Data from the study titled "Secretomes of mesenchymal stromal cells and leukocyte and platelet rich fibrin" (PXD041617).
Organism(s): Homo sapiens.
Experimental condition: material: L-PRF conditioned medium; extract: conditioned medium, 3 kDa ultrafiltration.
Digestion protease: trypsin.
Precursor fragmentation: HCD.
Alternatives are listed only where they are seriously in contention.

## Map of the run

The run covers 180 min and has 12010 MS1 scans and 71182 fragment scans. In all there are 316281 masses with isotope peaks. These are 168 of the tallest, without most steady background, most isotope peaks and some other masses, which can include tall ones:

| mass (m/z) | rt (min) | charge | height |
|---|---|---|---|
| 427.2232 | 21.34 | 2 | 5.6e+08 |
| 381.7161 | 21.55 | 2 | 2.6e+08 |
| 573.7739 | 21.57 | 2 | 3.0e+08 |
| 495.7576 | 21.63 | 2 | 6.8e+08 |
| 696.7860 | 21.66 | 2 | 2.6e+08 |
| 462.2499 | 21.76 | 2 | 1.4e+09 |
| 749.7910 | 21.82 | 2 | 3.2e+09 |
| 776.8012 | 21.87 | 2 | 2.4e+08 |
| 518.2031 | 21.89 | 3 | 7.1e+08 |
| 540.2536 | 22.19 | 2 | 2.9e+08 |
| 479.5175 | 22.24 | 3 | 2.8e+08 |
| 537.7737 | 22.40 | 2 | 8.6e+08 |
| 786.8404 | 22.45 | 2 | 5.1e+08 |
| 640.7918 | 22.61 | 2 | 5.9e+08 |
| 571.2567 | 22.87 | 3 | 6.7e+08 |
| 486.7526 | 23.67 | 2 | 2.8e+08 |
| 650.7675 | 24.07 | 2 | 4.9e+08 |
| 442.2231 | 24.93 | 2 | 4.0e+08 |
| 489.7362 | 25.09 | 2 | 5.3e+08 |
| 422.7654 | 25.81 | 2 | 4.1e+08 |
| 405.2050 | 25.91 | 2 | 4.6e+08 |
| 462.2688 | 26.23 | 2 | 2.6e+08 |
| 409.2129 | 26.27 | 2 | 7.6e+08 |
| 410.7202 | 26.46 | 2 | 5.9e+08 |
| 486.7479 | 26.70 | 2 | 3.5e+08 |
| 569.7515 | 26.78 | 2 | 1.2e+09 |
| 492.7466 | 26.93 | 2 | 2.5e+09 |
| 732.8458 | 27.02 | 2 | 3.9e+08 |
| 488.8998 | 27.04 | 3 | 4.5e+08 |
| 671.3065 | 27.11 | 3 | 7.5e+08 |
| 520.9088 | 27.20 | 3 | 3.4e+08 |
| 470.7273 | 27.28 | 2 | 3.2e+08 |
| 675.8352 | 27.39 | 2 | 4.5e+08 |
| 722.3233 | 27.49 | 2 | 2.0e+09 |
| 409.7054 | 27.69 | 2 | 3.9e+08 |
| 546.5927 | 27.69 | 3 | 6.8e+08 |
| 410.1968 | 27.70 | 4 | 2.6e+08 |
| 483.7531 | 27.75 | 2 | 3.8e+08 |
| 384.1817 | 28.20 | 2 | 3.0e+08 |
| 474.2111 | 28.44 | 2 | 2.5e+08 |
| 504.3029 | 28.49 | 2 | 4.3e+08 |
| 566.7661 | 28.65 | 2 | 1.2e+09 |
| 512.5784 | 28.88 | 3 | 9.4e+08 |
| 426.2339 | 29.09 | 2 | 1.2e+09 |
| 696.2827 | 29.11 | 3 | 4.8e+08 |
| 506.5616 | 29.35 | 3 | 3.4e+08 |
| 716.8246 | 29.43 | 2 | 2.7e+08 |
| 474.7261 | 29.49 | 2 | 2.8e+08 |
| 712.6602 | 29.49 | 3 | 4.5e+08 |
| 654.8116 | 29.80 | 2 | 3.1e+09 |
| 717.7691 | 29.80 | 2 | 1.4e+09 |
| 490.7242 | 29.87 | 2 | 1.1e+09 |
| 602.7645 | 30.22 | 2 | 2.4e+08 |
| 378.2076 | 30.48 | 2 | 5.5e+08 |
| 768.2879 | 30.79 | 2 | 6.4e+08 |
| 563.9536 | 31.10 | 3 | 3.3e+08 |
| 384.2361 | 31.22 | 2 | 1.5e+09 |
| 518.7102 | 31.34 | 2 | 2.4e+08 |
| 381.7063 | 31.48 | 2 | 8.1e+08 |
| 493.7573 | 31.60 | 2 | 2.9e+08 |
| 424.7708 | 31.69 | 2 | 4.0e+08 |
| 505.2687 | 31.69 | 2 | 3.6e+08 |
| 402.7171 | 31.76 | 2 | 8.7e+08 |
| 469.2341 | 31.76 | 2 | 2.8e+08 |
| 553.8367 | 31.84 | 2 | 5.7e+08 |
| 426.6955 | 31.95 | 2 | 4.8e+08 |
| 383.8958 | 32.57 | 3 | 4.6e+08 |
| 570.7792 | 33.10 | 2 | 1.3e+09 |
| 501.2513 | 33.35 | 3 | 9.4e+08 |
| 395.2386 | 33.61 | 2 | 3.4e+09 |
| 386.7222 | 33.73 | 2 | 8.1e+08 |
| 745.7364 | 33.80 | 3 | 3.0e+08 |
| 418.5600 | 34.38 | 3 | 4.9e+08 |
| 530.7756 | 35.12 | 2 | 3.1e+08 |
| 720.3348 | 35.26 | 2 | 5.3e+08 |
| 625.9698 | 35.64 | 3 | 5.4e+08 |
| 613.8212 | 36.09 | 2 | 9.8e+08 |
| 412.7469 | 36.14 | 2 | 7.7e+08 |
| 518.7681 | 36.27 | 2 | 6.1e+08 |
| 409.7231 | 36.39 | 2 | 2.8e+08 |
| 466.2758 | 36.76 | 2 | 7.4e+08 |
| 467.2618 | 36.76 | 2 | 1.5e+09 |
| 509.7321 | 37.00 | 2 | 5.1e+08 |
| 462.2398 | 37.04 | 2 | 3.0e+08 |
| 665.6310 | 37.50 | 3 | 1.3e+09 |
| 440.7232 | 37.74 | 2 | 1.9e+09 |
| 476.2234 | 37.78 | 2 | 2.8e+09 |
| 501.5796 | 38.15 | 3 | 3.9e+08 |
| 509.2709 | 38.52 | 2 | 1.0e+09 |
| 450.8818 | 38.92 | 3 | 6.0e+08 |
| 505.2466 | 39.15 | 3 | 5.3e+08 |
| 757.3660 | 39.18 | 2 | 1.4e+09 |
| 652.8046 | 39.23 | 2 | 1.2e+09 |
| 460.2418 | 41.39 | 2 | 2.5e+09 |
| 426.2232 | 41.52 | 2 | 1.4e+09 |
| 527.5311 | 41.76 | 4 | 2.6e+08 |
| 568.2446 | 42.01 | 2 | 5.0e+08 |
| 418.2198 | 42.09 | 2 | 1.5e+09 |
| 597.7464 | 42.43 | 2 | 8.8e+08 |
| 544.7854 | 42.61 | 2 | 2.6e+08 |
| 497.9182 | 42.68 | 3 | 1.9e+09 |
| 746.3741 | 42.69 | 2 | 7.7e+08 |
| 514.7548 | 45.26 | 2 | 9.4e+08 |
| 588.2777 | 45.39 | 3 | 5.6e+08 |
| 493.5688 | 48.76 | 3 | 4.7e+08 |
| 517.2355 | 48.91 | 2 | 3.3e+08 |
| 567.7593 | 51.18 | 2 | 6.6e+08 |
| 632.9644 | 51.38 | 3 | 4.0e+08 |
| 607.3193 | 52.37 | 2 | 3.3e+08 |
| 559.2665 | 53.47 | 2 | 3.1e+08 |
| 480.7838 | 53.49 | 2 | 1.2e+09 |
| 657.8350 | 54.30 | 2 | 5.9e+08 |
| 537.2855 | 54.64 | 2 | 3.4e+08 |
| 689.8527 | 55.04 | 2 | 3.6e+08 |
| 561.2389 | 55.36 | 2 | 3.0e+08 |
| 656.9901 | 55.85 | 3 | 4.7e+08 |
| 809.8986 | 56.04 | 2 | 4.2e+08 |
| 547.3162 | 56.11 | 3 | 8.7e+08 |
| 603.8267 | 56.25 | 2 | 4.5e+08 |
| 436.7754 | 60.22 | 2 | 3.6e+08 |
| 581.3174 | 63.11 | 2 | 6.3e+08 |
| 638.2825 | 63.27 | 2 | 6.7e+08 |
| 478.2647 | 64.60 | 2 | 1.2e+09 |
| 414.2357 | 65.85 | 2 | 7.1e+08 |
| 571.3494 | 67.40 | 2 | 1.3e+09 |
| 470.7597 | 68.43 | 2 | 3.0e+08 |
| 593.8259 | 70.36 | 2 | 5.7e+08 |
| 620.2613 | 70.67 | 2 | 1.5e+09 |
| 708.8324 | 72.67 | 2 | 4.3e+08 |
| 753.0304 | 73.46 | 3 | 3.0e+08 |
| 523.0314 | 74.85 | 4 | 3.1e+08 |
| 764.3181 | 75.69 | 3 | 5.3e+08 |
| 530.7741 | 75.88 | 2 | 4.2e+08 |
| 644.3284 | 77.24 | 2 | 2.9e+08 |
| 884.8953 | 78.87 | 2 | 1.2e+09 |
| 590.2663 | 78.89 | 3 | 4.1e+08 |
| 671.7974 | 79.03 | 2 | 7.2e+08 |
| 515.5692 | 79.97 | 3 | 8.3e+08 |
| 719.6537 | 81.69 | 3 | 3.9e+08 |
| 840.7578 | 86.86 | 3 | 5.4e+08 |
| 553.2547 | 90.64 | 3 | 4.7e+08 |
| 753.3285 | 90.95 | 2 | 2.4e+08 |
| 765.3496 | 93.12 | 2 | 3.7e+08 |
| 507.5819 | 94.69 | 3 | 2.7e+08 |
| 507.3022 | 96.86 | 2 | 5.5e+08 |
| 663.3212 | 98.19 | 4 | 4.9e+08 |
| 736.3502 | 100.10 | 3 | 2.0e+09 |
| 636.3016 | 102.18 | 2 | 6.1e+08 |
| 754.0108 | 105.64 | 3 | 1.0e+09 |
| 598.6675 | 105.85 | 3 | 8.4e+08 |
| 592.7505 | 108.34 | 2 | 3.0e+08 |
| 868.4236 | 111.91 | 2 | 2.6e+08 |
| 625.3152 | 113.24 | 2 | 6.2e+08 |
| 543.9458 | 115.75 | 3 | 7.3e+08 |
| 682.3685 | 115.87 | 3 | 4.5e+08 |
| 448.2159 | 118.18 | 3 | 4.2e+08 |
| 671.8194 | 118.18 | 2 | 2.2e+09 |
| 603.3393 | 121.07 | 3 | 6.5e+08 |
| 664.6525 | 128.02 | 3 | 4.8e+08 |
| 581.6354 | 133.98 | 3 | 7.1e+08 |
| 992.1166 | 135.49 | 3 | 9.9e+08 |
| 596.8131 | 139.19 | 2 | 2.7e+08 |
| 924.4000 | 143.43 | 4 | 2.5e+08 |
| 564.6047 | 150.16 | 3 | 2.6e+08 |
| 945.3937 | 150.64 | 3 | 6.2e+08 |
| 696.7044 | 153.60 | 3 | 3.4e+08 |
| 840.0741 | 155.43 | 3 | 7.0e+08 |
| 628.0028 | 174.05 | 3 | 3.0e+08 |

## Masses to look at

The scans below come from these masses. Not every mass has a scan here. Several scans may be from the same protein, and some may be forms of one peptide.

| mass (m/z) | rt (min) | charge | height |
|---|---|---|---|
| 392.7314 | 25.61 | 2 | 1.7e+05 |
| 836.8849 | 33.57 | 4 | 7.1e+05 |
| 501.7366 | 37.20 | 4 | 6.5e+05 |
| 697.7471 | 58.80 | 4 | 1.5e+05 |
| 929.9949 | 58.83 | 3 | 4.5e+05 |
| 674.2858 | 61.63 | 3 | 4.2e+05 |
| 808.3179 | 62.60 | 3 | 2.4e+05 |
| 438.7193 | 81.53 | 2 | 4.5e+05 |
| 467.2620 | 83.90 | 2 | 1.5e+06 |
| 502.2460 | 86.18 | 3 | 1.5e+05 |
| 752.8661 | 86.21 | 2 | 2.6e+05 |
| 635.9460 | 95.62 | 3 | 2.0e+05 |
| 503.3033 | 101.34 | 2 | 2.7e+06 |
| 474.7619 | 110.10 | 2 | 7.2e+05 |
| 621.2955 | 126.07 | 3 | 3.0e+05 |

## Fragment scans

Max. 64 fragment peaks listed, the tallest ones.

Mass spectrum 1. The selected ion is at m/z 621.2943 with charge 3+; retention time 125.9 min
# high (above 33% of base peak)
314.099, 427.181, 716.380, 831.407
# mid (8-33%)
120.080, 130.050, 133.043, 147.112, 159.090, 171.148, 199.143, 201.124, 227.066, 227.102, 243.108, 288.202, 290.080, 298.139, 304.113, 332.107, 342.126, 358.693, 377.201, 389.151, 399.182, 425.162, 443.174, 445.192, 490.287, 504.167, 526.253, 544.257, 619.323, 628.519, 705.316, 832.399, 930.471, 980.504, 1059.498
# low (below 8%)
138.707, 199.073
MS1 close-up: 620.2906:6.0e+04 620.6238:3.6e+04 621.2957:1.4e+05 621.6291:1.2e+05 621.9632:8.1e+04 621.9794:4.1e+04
Top hit: [Acetyl]-SDSLVVC[Carbamidomethyl]EVDPELTEK
Conf.: 99%
From: Glia maturation factor gamma (GMFG, O60234)
Peaks accounted for:
* 130.05 = b1
* 133.04 = imm C(cam)
* 147.11 = y1
* 171.15 = internal-VV-CO
* 199.14 = internal-VV
* 201.12 = internal-SL
* 227.07 = b2-H2O
* 227.10 = internal-PE
* 290.08 = internal-C[Carbamidomethyl]E
* 304.11 = a3
* 314.10 = b3-H2O
* 332.11 = b3
* 342.13 = internal-DPE
* 358.69 = y6++
* 377.20 = y3
* 427.18 = b4-H2O
* 445.19 = b4
* 490.29 = y4
* 526.25 = b5-H2O
* 544.26 = b5
* 619.32 = y5
* 716.38 = y6
* 831.41 = y7
* 930.47 = y8

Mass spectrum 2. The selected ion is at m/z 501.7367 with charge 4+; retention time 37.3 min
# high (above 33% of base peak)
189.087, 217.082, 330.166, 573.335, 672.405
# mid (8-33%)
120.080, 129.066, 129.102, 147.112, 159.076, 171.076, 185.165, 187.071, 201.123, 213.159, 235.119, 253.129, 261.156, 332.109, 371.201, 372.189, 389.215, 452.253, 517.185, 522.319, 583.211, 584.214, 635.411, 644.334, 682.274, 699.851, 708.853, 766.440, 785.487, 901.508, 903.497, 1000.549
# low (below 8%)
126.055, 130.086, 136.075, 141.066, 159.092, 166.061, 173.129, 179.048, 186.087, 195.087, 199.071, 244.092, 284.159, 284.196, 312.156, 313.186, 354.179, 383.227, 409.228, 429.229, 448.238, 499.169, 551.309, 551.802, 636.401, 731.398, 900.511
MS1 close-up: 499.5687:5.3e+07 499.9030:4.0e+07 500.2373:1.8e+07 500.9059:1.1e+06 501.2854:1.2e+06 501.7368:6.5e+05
Top hit: SEDAGGAEGETPHMLLRPH
Conf.: 99%
From: Proteoglycan 4 (PRG4, Q92954)
Peaks accounted for:
* 186.09 = internal-AGG
* 189.09 = a2
* 199.07 = b2-H2O
* 217.08 = b2
* 235.12 = y2-H2O
* 244.09 = internal-DAG
* 253.13 = y2
* 332.11 = b3
* 409.23 = y3
* 452.25 = y7++
* 517.19 = b6
* 522.32 = y4
* 551.31 = y9++
* 644.33 = y11++
* 699.85 = y12-H2O++
* 708.85 = y12++
* 766.44 = y6
* 903.50 = y7
* 1000.55 = y8

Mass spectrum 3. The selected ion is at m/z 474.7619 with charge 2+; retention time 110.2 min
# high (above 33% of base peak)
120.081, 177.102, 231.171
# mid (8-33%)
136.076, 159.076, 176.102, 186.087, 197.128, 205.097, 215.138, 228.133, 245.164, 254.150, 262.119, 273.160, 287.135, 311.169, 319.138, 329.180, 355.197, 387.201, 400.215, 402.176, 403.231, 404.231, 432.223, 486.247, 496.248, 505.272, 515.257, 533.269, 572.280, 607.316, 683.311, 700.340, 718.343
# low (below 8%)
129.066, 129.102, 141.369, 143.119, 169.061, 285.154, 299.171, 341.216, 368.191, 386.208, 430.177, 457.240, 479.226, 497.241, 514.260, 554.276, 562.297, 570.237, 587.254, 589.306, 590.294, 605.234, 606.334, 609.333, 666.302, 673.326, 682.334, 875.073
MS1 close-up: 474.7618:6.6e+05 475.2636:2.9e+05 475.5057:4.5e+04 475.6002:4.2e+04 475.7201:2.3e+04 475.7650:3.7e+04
Top hit: GFGGLTGQIV
Conf.: 99%
From: Proteoglycan 4 (PRG4, Q92954)
Peaks accounted for:
* 120.08 = imm F
* 159.08 = internal-TG
* 177.10 = a2
* 186.09 = internal-GQ
* 197.13 = internal-LT-H2O
* 205.10 = b2
* 215.14 = internal-LT
* 228.13 = internal-GGL
* 231.17 = y2
* 262.12 = b3
* 287.14 = internal-TGQ
* 299.17 = internal-GQI
* 319.14 = b4
* 329.18 = internal-GGLT
* 341.22 = y3-H2O
* 400.22 = internal-LTGQ
* 404.23 = a5
* 432.22 = b5
* 515.26 = b6-H2O
* 533.27 = b6
* 562.30 = a7
* 572.28 = b7-H2O
* 590.29 = b7
* 700.34 = b8-H2O
* 718.34 = b8

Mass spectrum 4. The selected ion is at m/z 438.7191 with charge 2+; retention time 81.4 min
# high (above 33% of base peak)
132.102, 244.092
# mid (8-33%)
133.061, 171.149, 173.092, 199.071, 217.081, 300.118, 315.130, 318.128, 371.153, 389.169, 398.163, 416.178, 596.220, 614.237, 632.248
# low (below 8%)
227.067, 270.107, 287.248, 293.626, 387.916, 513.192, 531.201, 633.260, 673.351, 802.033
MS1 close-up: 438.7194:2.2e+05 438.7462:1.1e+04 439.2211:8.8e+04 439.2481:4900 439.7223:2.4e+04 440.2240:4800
Top hit: ENATTDLL
Conf.: 98%
From: Progranulin (GRN, P28799)
Peaks accounted for:
* 132.10 = y1
* 173.09 = internal-AT
* 199.07 = internal-TD-H2O
* 217.08 = internal-TD
* 227.07 = b2-NH3
* 244.09 = b2
* 300.12 = internal-TTD-H2O
* 315.13 = b3
* 318.13 = internal-TTD
* 389.17 = internal-ATTD
* 398.16 = b4-H2O
* 416.18 = b4
* 614.24 = b6-H2O
* 632.25 = b6

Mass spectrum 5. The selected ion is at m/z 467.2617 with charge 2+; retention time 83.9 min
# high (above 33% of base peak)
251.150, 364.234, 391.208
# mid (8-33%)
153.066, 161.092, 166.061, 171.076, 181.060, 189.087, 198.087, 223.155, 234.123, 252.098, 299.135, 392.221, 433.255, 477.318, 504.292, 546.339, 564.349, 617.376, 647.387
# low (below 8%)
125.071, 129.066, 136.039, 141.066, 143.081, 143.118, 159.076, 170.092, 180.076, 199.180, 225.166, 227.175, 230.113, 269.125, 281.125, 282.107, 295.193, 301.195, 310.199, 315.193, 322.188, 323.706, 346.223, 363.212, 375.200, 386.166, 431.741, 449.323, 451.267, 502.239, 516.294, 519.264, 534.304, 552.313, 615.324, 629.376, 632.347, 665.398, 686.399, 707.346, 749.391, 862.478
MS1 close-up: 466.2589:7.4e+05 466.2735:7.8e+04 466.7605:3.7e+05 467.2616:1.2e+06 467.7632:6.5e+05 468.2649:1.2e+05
Top hit: GPGSSLIFR
Conf.: 90%
From: Phosphatidylinositol 4-phosphate 5-kinase-like protein 1 (PIP5KL1, Q5T9C9)
Peaks accounted for:
* 281.13 = b4-H2O
* 299.14 = b4
* 322.19 = y2
* 386.17 = b5
* 617.38 = y5-H2O

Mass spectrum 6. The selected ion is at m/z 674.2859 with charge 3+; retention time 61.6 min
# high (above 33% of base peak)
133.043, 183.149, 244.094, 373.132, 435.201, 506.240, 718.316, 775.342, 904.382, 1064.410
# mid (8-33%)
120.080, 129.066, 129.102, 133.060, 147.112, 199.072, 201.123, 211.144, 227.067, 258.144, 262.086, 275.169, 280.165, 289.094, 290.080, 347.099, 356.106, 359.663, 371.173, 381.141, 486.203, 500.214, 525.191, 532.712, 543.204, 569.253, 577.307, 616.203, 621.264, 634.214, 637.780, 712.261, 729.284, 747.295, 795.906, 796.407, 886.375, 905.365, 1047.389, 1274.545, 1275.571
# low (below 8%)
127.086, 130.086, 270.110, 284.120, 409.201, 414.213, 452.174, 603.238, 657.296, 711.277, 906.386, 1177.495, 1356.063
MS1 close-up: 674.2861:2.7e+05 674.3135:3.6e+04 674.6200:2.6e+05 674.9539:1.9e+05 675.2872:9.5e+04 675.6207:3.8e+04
Top hit: DQEC[Carbamidomethyl]TIPIC[Carbamidomethyl]EGPDAC[Carbamidomethyl]QK
Conf.: 99%
From: Scavenger receptor class F member 1 (SCARF1, Q14162)
Peaks accounted for:
* 129.10 = y1-H2O
* 130.09 = y1-NH3
* 133.04 = imm C(cam)
* 147.11 = y1
* 183.15 = internal-IP-CO
* 211.14 = internal-IP
* 227.07 = b2-NH3
* 244.09 = b2
* 258.14 = y2-NH3
* 262.09 = internal-C[Carbamidomethyl]T
* 270.11 = internal-GPD
* 275.17 = y2
* 289.09 = internal-C[Carbamidomethyl]Q
* 290.08 = internal-EC[Carbamidomethyl]
* 347.10 = internal-C[Carbamidomethyl]EG
* 356.11 = b3-NH3
* 359.66 = y6++
* 371.17 = internal-PIC[Carbamidomethyl]
* 373.13 = b3
* 435.20 = y3
* 500.21 = internal-PIC[Carbamidomethyl]E
* 506.24 = y4
* 532.71 = y9++
* 616.20 = b5-H2O
* 621.26 = y5
* 634.21 = b5
* 637.78 = y11++
* 718.32 = y6
* 729.28 = b6-H2O
* 747.30 = b6
* 775.34 = y7
* 886.38 = y8-H2O
* 904.38 = y8
* 1047.39 = y9-NH3
* 1064.41 = y9
* 1177.50 = y10
* 1274.55 = y11

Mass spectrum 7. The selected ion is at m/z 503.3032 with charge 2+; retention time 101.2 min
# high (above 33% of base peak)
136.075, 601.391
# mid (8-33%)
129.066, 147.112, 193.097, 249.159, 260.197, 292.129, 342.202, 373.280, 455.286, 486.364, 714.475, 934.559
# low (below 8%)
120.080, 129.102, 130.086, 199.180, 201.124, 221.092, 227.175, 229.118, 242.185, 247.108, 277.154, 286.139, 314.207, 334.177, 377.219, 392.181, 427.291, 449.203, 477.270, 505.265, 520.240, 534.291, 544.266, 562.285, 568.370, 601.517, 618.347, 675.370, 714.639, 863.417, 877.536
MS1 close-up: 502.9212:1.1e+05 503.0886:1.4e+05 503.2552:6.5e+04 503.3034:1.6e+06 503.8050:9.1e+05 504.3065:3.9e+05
Top hit: QYVELLIK
Conf.: 99%
From: E3 ubiquitin-protein ligase RNF144A (RNF144A, P50876)
Peaks accounted for:
* 129.10 = y1-H2O
* 130.09 = y1-NH3
* 136.08 = imm Y
* 147.11 = y1
* 199.18 = internal-LL-CO
* 201.12 = internal-VE-CO
* 227.18 = internal-LL
* 229.12 = internal-VE
* 242.19 = y2-H2O
* 260.20 = y2
* 292.13 = b2
* 342.20 = internal-VEL
* 373.28 = y3
* 392.18 = internal-YVE
* 455.29 = internal-VELL
* 486.36 = y4
* 505.27 = internal-YVEL
* 520.24 = b4
* 714.48 = y6
* 877.54 = y7

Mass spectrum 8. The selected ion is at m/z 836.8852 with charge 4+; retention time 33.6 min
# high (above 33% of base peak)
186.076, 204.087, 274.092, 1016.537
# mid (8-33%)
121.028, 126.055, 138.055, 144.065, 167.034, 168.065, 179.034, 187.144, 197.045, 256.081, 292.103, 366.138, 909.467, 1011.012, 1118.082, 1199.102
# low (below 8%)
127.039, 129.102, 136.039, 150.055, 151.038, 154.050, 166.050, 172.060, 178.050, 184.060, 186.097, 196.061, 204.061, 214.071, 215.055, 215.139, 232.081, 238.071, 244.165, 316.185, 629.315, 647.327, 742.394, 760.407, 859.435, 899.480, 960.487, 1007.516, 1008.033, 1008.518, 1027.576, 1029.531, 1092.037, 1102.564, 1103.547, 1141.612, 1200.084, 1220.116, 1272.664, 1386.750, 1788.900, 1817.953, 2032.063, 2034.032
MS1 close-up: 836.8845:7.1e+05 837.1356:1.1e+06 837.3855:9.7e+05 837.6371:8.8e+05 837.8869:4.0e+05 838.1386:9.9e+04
Top hit: TITTTEIMNKPEETAKPK plus O-linked sugar of composition HexNAc2Hex2NeuAc2 (+1312.455 Da), site not determined
Conf.: 90%
From: Proteoglycan 4 (PRG4, Q92954)
Peaks accounted for:
* 129.10 = y1-H2O
* 138.06 = HexNAc fragment
* 144.07 = HexNAc fragment
* 168.07 = HexNAc-2H2O
* 186.08 = HexNAc-H2O
* 187.14 = a2
* 204.09 = HexNAc
* 215.14 = b2
* 244.17 = y2
* 274.09 = NeuAc-H2O
* 292.10 = NeuAc
* 316.19 = b3
* 366.14 = HexHexNAc
* 629.32 = b17+++
* 647.33 = b6
* 742.39 = b7-H2O
* 760.41 = b7
* 899.48 = y8
* 909.47 = y16++
* 1016.54 = Y0++
* 1027.58 = y9
* 1118.08 = Y1++
* 1141.61 = y10
* 1272.66 = y11
* 1788.90 = b16
* 2032.06 = Y0

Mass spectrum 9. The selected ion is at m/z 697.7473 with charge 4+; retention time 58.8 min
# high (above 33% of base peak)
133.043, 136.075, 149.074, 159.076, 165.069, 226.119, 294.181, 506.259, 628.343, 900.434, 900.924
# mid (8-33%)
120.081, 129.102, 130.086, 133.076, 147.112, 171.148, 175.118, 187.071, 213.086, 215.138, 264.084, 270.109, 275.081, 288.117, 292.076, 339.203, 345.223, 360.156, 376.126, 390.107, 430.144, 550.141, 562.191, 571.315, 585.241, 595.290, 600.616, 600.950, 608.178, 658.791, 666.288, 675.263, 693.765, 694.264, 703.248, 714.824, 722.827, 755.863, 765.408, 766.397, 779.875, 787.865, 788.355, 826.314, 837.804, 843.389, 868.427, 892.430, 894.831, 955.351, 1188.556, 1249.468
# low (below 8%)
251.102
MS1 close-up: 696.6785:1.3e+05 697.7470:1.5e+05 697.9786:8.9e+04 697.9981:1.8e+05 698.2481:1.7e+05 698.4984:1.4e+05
Top hit: DATC[Carbamidomethyl]NC[Carbamidomethyl]DYNC[Carbamidomethyl]QHYMEC[Carbamidomethyl]C[Carbamidomethyl]PDFK
Conf.: 99%
From: Proteoglycan 4 (PRG4, Q92954)
Peaks accounted for:
* 120.08 = imm F
* 129.10 = y1-H2O
* 130.09 = y1-NH3
* 133.04 = imm C(cam)
* 136.08 = imm Y
* 147.11 = y1
* 159.08 = a2
* 187.07 = b2
* 270.11 = b3-H2O
* 288.12 = b3
* 294.18 = y2
* 360.16 = internal-PDF
* 376.13 = internal-TC[Carbamidomethyl]N
* 390.11 = internal-NC[Carbamidomethyl]D
* 430.14 = b4-H2O
* 506.26 = y4
* 562.19 = b5
* 666.29 = y5
* 693.77 = y10++
* 694.26 = y10++ 13C
* 826.31 = y6
* 837.80 = y12++
* 894.83 = y13++
* 955.35 = y7
* 1249.47 = y9

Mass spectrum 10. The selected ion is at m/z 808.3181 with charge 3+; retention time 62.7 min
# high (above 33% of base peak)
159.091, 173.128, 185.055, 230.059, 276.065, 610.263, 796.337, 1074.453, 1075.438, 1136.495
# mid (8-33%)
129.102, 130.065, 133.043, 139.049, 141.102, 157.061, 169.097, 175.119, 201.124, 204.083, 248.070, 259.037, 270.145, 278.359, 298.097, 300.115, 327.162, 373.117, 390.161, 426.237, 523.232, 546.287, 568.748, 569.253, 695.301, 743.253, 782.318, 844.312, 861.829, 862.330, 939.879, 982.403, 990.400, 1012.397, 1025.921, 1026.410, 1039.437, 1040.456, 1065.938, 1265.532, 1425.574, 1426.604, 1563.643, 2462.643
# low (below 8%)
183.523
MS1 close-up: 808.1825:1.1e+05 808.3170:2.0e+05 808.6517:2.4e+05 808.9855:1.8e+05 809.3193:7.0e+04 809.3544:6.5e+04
Top hit: C[Carbamidomethyl]DPATGVC[Carbamidomethyl]HC[Carbamidomethyl]EPGWWSSTC[Carbamidomethyl]R
Conf.: 99%
From: Scavenger receptor class F member 1 (SCARF1, Q14162)
Peaks accounted for:
* 133.04 = a1
* 141.10 = internal-PA-CO
* 159.09 = imm W
* 169.10 = internal-PA
* 175.12 = y1
* 248.07 = a2
* 270.15 = internal-PAT
* 276.07 = b2
* 298.10 = internal-C[Carbamidomethyl]H
* 373.12 = b3
* 390.16 = y6-NH3++
* 426.24 = internal-PATGV
* 523.23 = y4
* 568.75 = y9++
* 569.25 = y9++ 13C
* 610.26 = y5
* 796.34 = y6
* 861.83 = y13++
* 862.33 = y13++ 13C
* 939.88 = y15++
* 982.40 = y7
* 990.40 = y16++
* 1025.92 = y17++
* 1039.44 = y8
* 1065.94 = y18-NH3++
* 1074.45 = y18++
* 1136.50 = y9
* 1265.53 = y10
* 1425.57 = y11

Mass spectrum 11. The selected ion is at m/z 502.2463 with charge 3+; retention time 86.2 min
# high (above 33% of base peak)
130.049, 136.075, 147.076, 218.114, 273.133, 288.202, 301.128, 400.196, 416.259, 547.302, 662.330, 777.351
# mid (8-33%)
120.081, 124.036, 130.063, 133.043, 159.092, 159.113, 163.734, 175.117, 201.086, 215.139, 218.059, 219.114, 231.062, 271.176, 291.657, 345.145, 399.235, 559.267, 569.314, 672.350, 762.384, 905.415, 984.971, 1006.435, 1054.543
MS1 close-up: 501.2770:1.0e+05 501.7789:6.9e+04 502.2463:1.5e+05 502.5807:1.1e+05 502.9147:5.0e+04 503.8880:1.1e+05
Top hit: NWVVTGADDMQIR
Conf.: 99%
From: Coatomer subunit beta' (COPB2, P35606)
Peaks accounted for:
* 159.09 = imm W
* 175.12 = y1
* 231.06 = internal-DD
* 271.18 = y2-NH3
* 273.13 = a2
* 288.20 = y2
* 301.13 = b2
* 399.24 = y3-NH3
* 400.20 = b3
* 416.26 = y3
* 547.30 = y4
* 662.33 = y5
* 777.35 = y6
* 905.42 = y8

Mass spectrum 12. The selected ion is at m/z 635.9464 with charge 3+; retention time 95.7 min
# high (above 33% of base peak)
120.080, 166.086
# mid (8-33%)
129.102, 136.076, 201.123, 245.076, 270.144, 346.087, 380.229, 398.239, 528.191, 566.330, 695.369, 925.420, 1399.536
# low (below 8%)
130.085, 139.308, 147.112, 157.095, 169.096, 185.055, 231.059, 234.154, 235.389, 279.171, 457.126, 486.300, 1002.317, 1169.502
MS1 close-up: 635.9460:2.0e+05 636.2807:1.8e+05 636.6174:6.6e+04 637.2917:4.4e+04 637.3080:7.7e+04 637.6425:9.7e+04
Top hit: KPATPAEDDEDDDIDLF
Conf.: 99%
From: Elongation factor 1-delta (EEF1D, P29692)
Peaks accounted for:
* 120.08 = imm F
* 166.09 = y1
* 169.10 = internal-PA
* 231.06 = internal-DD
* 245.08 = internal-ED
* 270.14 = internal-PAT
* 279.17 = y2
* 346.09 = internal-DDD
* 380.23 = b4-H2O
* 398.24 = b4
* 528.19 = internal-PAEDD
* 566.33 = b6
* 695.37 = b7
* 925.42 = b9
* 1169.50 = b11
* 1399.54 = b13

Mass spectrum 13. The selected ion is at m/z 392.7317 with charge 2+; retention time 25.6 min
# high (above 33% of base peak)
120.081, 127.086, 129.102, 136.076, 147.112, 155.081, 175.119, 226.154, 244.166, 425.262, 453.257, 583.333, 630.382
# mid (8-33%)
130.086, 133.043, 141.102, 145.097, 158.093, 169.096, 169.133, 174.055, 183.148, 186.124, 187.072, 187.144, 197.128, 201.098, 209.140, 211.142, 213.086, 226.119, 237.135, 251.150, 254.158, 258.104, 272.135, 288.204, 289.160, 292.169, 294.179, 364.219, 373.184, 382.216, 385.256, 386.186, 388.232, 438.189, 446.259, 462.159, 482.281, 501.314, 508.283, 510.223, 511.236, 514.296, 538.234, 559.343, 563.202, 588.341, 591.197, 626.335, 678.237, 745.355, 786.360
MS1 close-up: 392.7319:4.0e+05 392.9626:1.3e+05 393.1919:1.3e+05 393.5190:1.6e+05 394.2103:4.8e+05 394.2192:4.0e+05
Top hit: GPALTTPK
Conf.: 99%
From: Proteoglycan 4 (PRG4, Q92954)
Peaks accounted for:
* 127.09 = a2
* 129.10 = y1-H2O
* 130.09 = y1-NH3
* 147.11 = y1
* 155.08 = b2
* 226.12 = b3
* 226.15 = y2-H2O
* 244.17 = y2
* 364.22 = y7++
* 446.26 = y4
* 559.34 = y5
* 630.38 = y6

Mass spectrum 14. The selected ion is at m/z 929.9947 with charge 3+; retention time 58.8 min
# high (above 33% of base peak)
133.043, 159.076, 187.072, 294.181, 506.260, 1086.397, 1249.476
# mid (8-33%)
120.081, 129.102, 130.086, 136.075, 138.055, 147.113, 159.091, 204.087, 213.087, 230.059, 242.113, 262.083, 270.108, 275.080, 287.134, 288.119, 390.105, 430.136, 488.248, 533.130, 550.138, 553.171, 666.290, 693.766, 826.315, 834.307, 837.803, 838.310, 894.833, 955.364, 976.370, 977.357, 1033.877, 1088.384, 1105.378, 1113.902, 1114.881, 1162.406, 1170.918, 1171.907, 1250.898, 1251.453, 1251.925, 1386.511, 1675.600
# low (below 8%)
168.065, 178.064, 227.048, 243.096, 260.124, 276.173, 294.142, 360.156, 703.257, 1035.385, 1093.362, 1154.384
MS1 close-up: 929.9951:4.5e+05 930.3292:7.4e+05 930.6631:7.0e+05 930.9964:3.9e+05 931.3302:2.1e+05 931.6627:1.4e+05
The same neutral mass as scan 9, at another charge and at about the same time. Shared peaks include that scan's y4, y5, y6, y7, y9, y10++, y12++ and y13++.
Top hit: DATC[Carbamidomethyl]NC[Carbamidomethyl]DYNC[Carbamidomethyl]QHYMEC[Carbamidomethyl]C[Carbamidomethyl]PDFK
Conf.: 99%
From: Proteoglycan 4 (PRG4, Q92954)
Peaks accounted for:
* 120.08 = imm F
* 129.10 = y1-H2O
* 130.09 = y1-NH3
* 133.04 = imm C(cam)
* 136.08 = imm Y
* 147.11 = y1
* 159.08 = a2
* 187.07 = b2
* 213.09 = internal-PD
* 260.12 = a3
* 262.08 = internal-TC[Carbamidomethyl]
* 270.11 = b3-H2O
* 275.08 = internal-C[Carbamidomethyl]N
* 288.12 = b3
* 294.18 = y2
* 360.16 = internal-PDF
* 390.11 = internal-NC[Carbamidomethyl]D
* 430.14 = b4-H2O
* 488.25 = y4-H2O
* 506.26 = y4
* 550.14 = internal-C[Carbamidomethyl]NC[Carbamidomethyl]D
* 553.17 = internal-NC[Carbamidomethyl]DY
* 666.29 = y5
* 693.77 = y10++
* 826.32 = y6
* 837.80 = y12++
* 838.31 = y12++ 13C
* 894.83 = y13++
* 955.36 = y7
* 976.37 = y14++
* 1033.88 = y15++
* 1086.40 = y8
* 1105.38 = y16-NH3++
* 1113.90 = y16++
* 1162.41 = y17-NH3++
* 1170.92 = y17++
* 1249.48 = y9
* 1386.51 = y10

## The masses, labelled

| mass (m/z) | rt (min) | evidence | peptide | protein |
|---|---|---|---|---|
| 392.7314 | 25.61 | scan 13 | GPALTTPK | PRG4 |
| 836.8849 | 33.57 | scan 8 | TITTTEIMNKPEETAKPK and O-linked sugar of composition HexNAc2Hex2NeuAc2 (+1312.455 Da), position not fixed by the fragments | PRG4 |
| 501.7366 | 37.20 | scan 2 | SEDAGGAEGETPHMLLRPH | PRG4 |
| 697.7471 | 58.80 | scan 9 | DATC[Carbamidomethyl]NC[Carbamidomethyl]DYNC[Carbamidomethyl]QHYMEC[Carbamidomethyl]C[Carbamidomethyl]PDFK | PRG4 |
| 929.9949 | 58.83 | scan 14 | DATC[Carbamidomethyl]NC[Carbamidomethyl]DYNC[Carbamidomethyl]QHYMEC[Carbamidomethyl]C[Carbamidomethyl]PDFK | PRG4 |
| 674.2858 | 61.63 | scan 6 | DQEC[Carbamidomethyl]TIPIC[Carbamidomethyl]EGPDAC[Carbamidomethyl]QK | SCARF1 |
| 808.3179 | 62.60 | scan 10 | C[Carbamidomethyl]DPATGVC[Carbamidomethyl]HC[Carbamidomethyl]EPGWWSSTC[Carbamidomethyl]R | SCARF1 |
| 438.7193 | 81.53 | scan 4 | ENATTDLL | GRN |
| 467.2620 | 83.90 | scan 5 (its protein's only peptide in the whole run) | GPGSSLIFR | PIP5KL1 (rests on one peptide) |
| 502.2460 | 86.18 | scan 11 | NWVVTGADDMQIR | COPB2 |
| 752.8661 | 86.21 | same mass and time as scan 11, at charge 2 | NWVVTGADDMQIR | COPB2 |
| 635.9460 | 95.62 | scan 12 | KPATPAEDDEDDDIDLF | EEF1D |
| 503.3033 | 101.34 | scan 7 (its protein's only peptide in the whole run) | QYVELLIK | RNF144A (rests on one peptide) |
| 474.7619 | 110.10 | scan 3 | GFGGLTGQIV | PRG4 |
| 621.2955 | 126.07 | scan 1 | [Acetyl]-SDSLVVC[Carbamidomethyl]EVDPELTEK | GMFG |

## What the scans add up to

- Scans 2, 3, 8, 9, 13 and 14: 5 peptides of Proteoglycan 4 (PRG4, Q92954). These scans cover residues 41-61, 341-348, 991-1008, 1094-1112 and 1235-1244 of its 1404 residues.
- Scans 6 and 10: 2 peptides of Scavenger receptor class F member 1 (SCARF1, Q14162). These scans cover residues 49-65 and 141-160 of its 830 residues.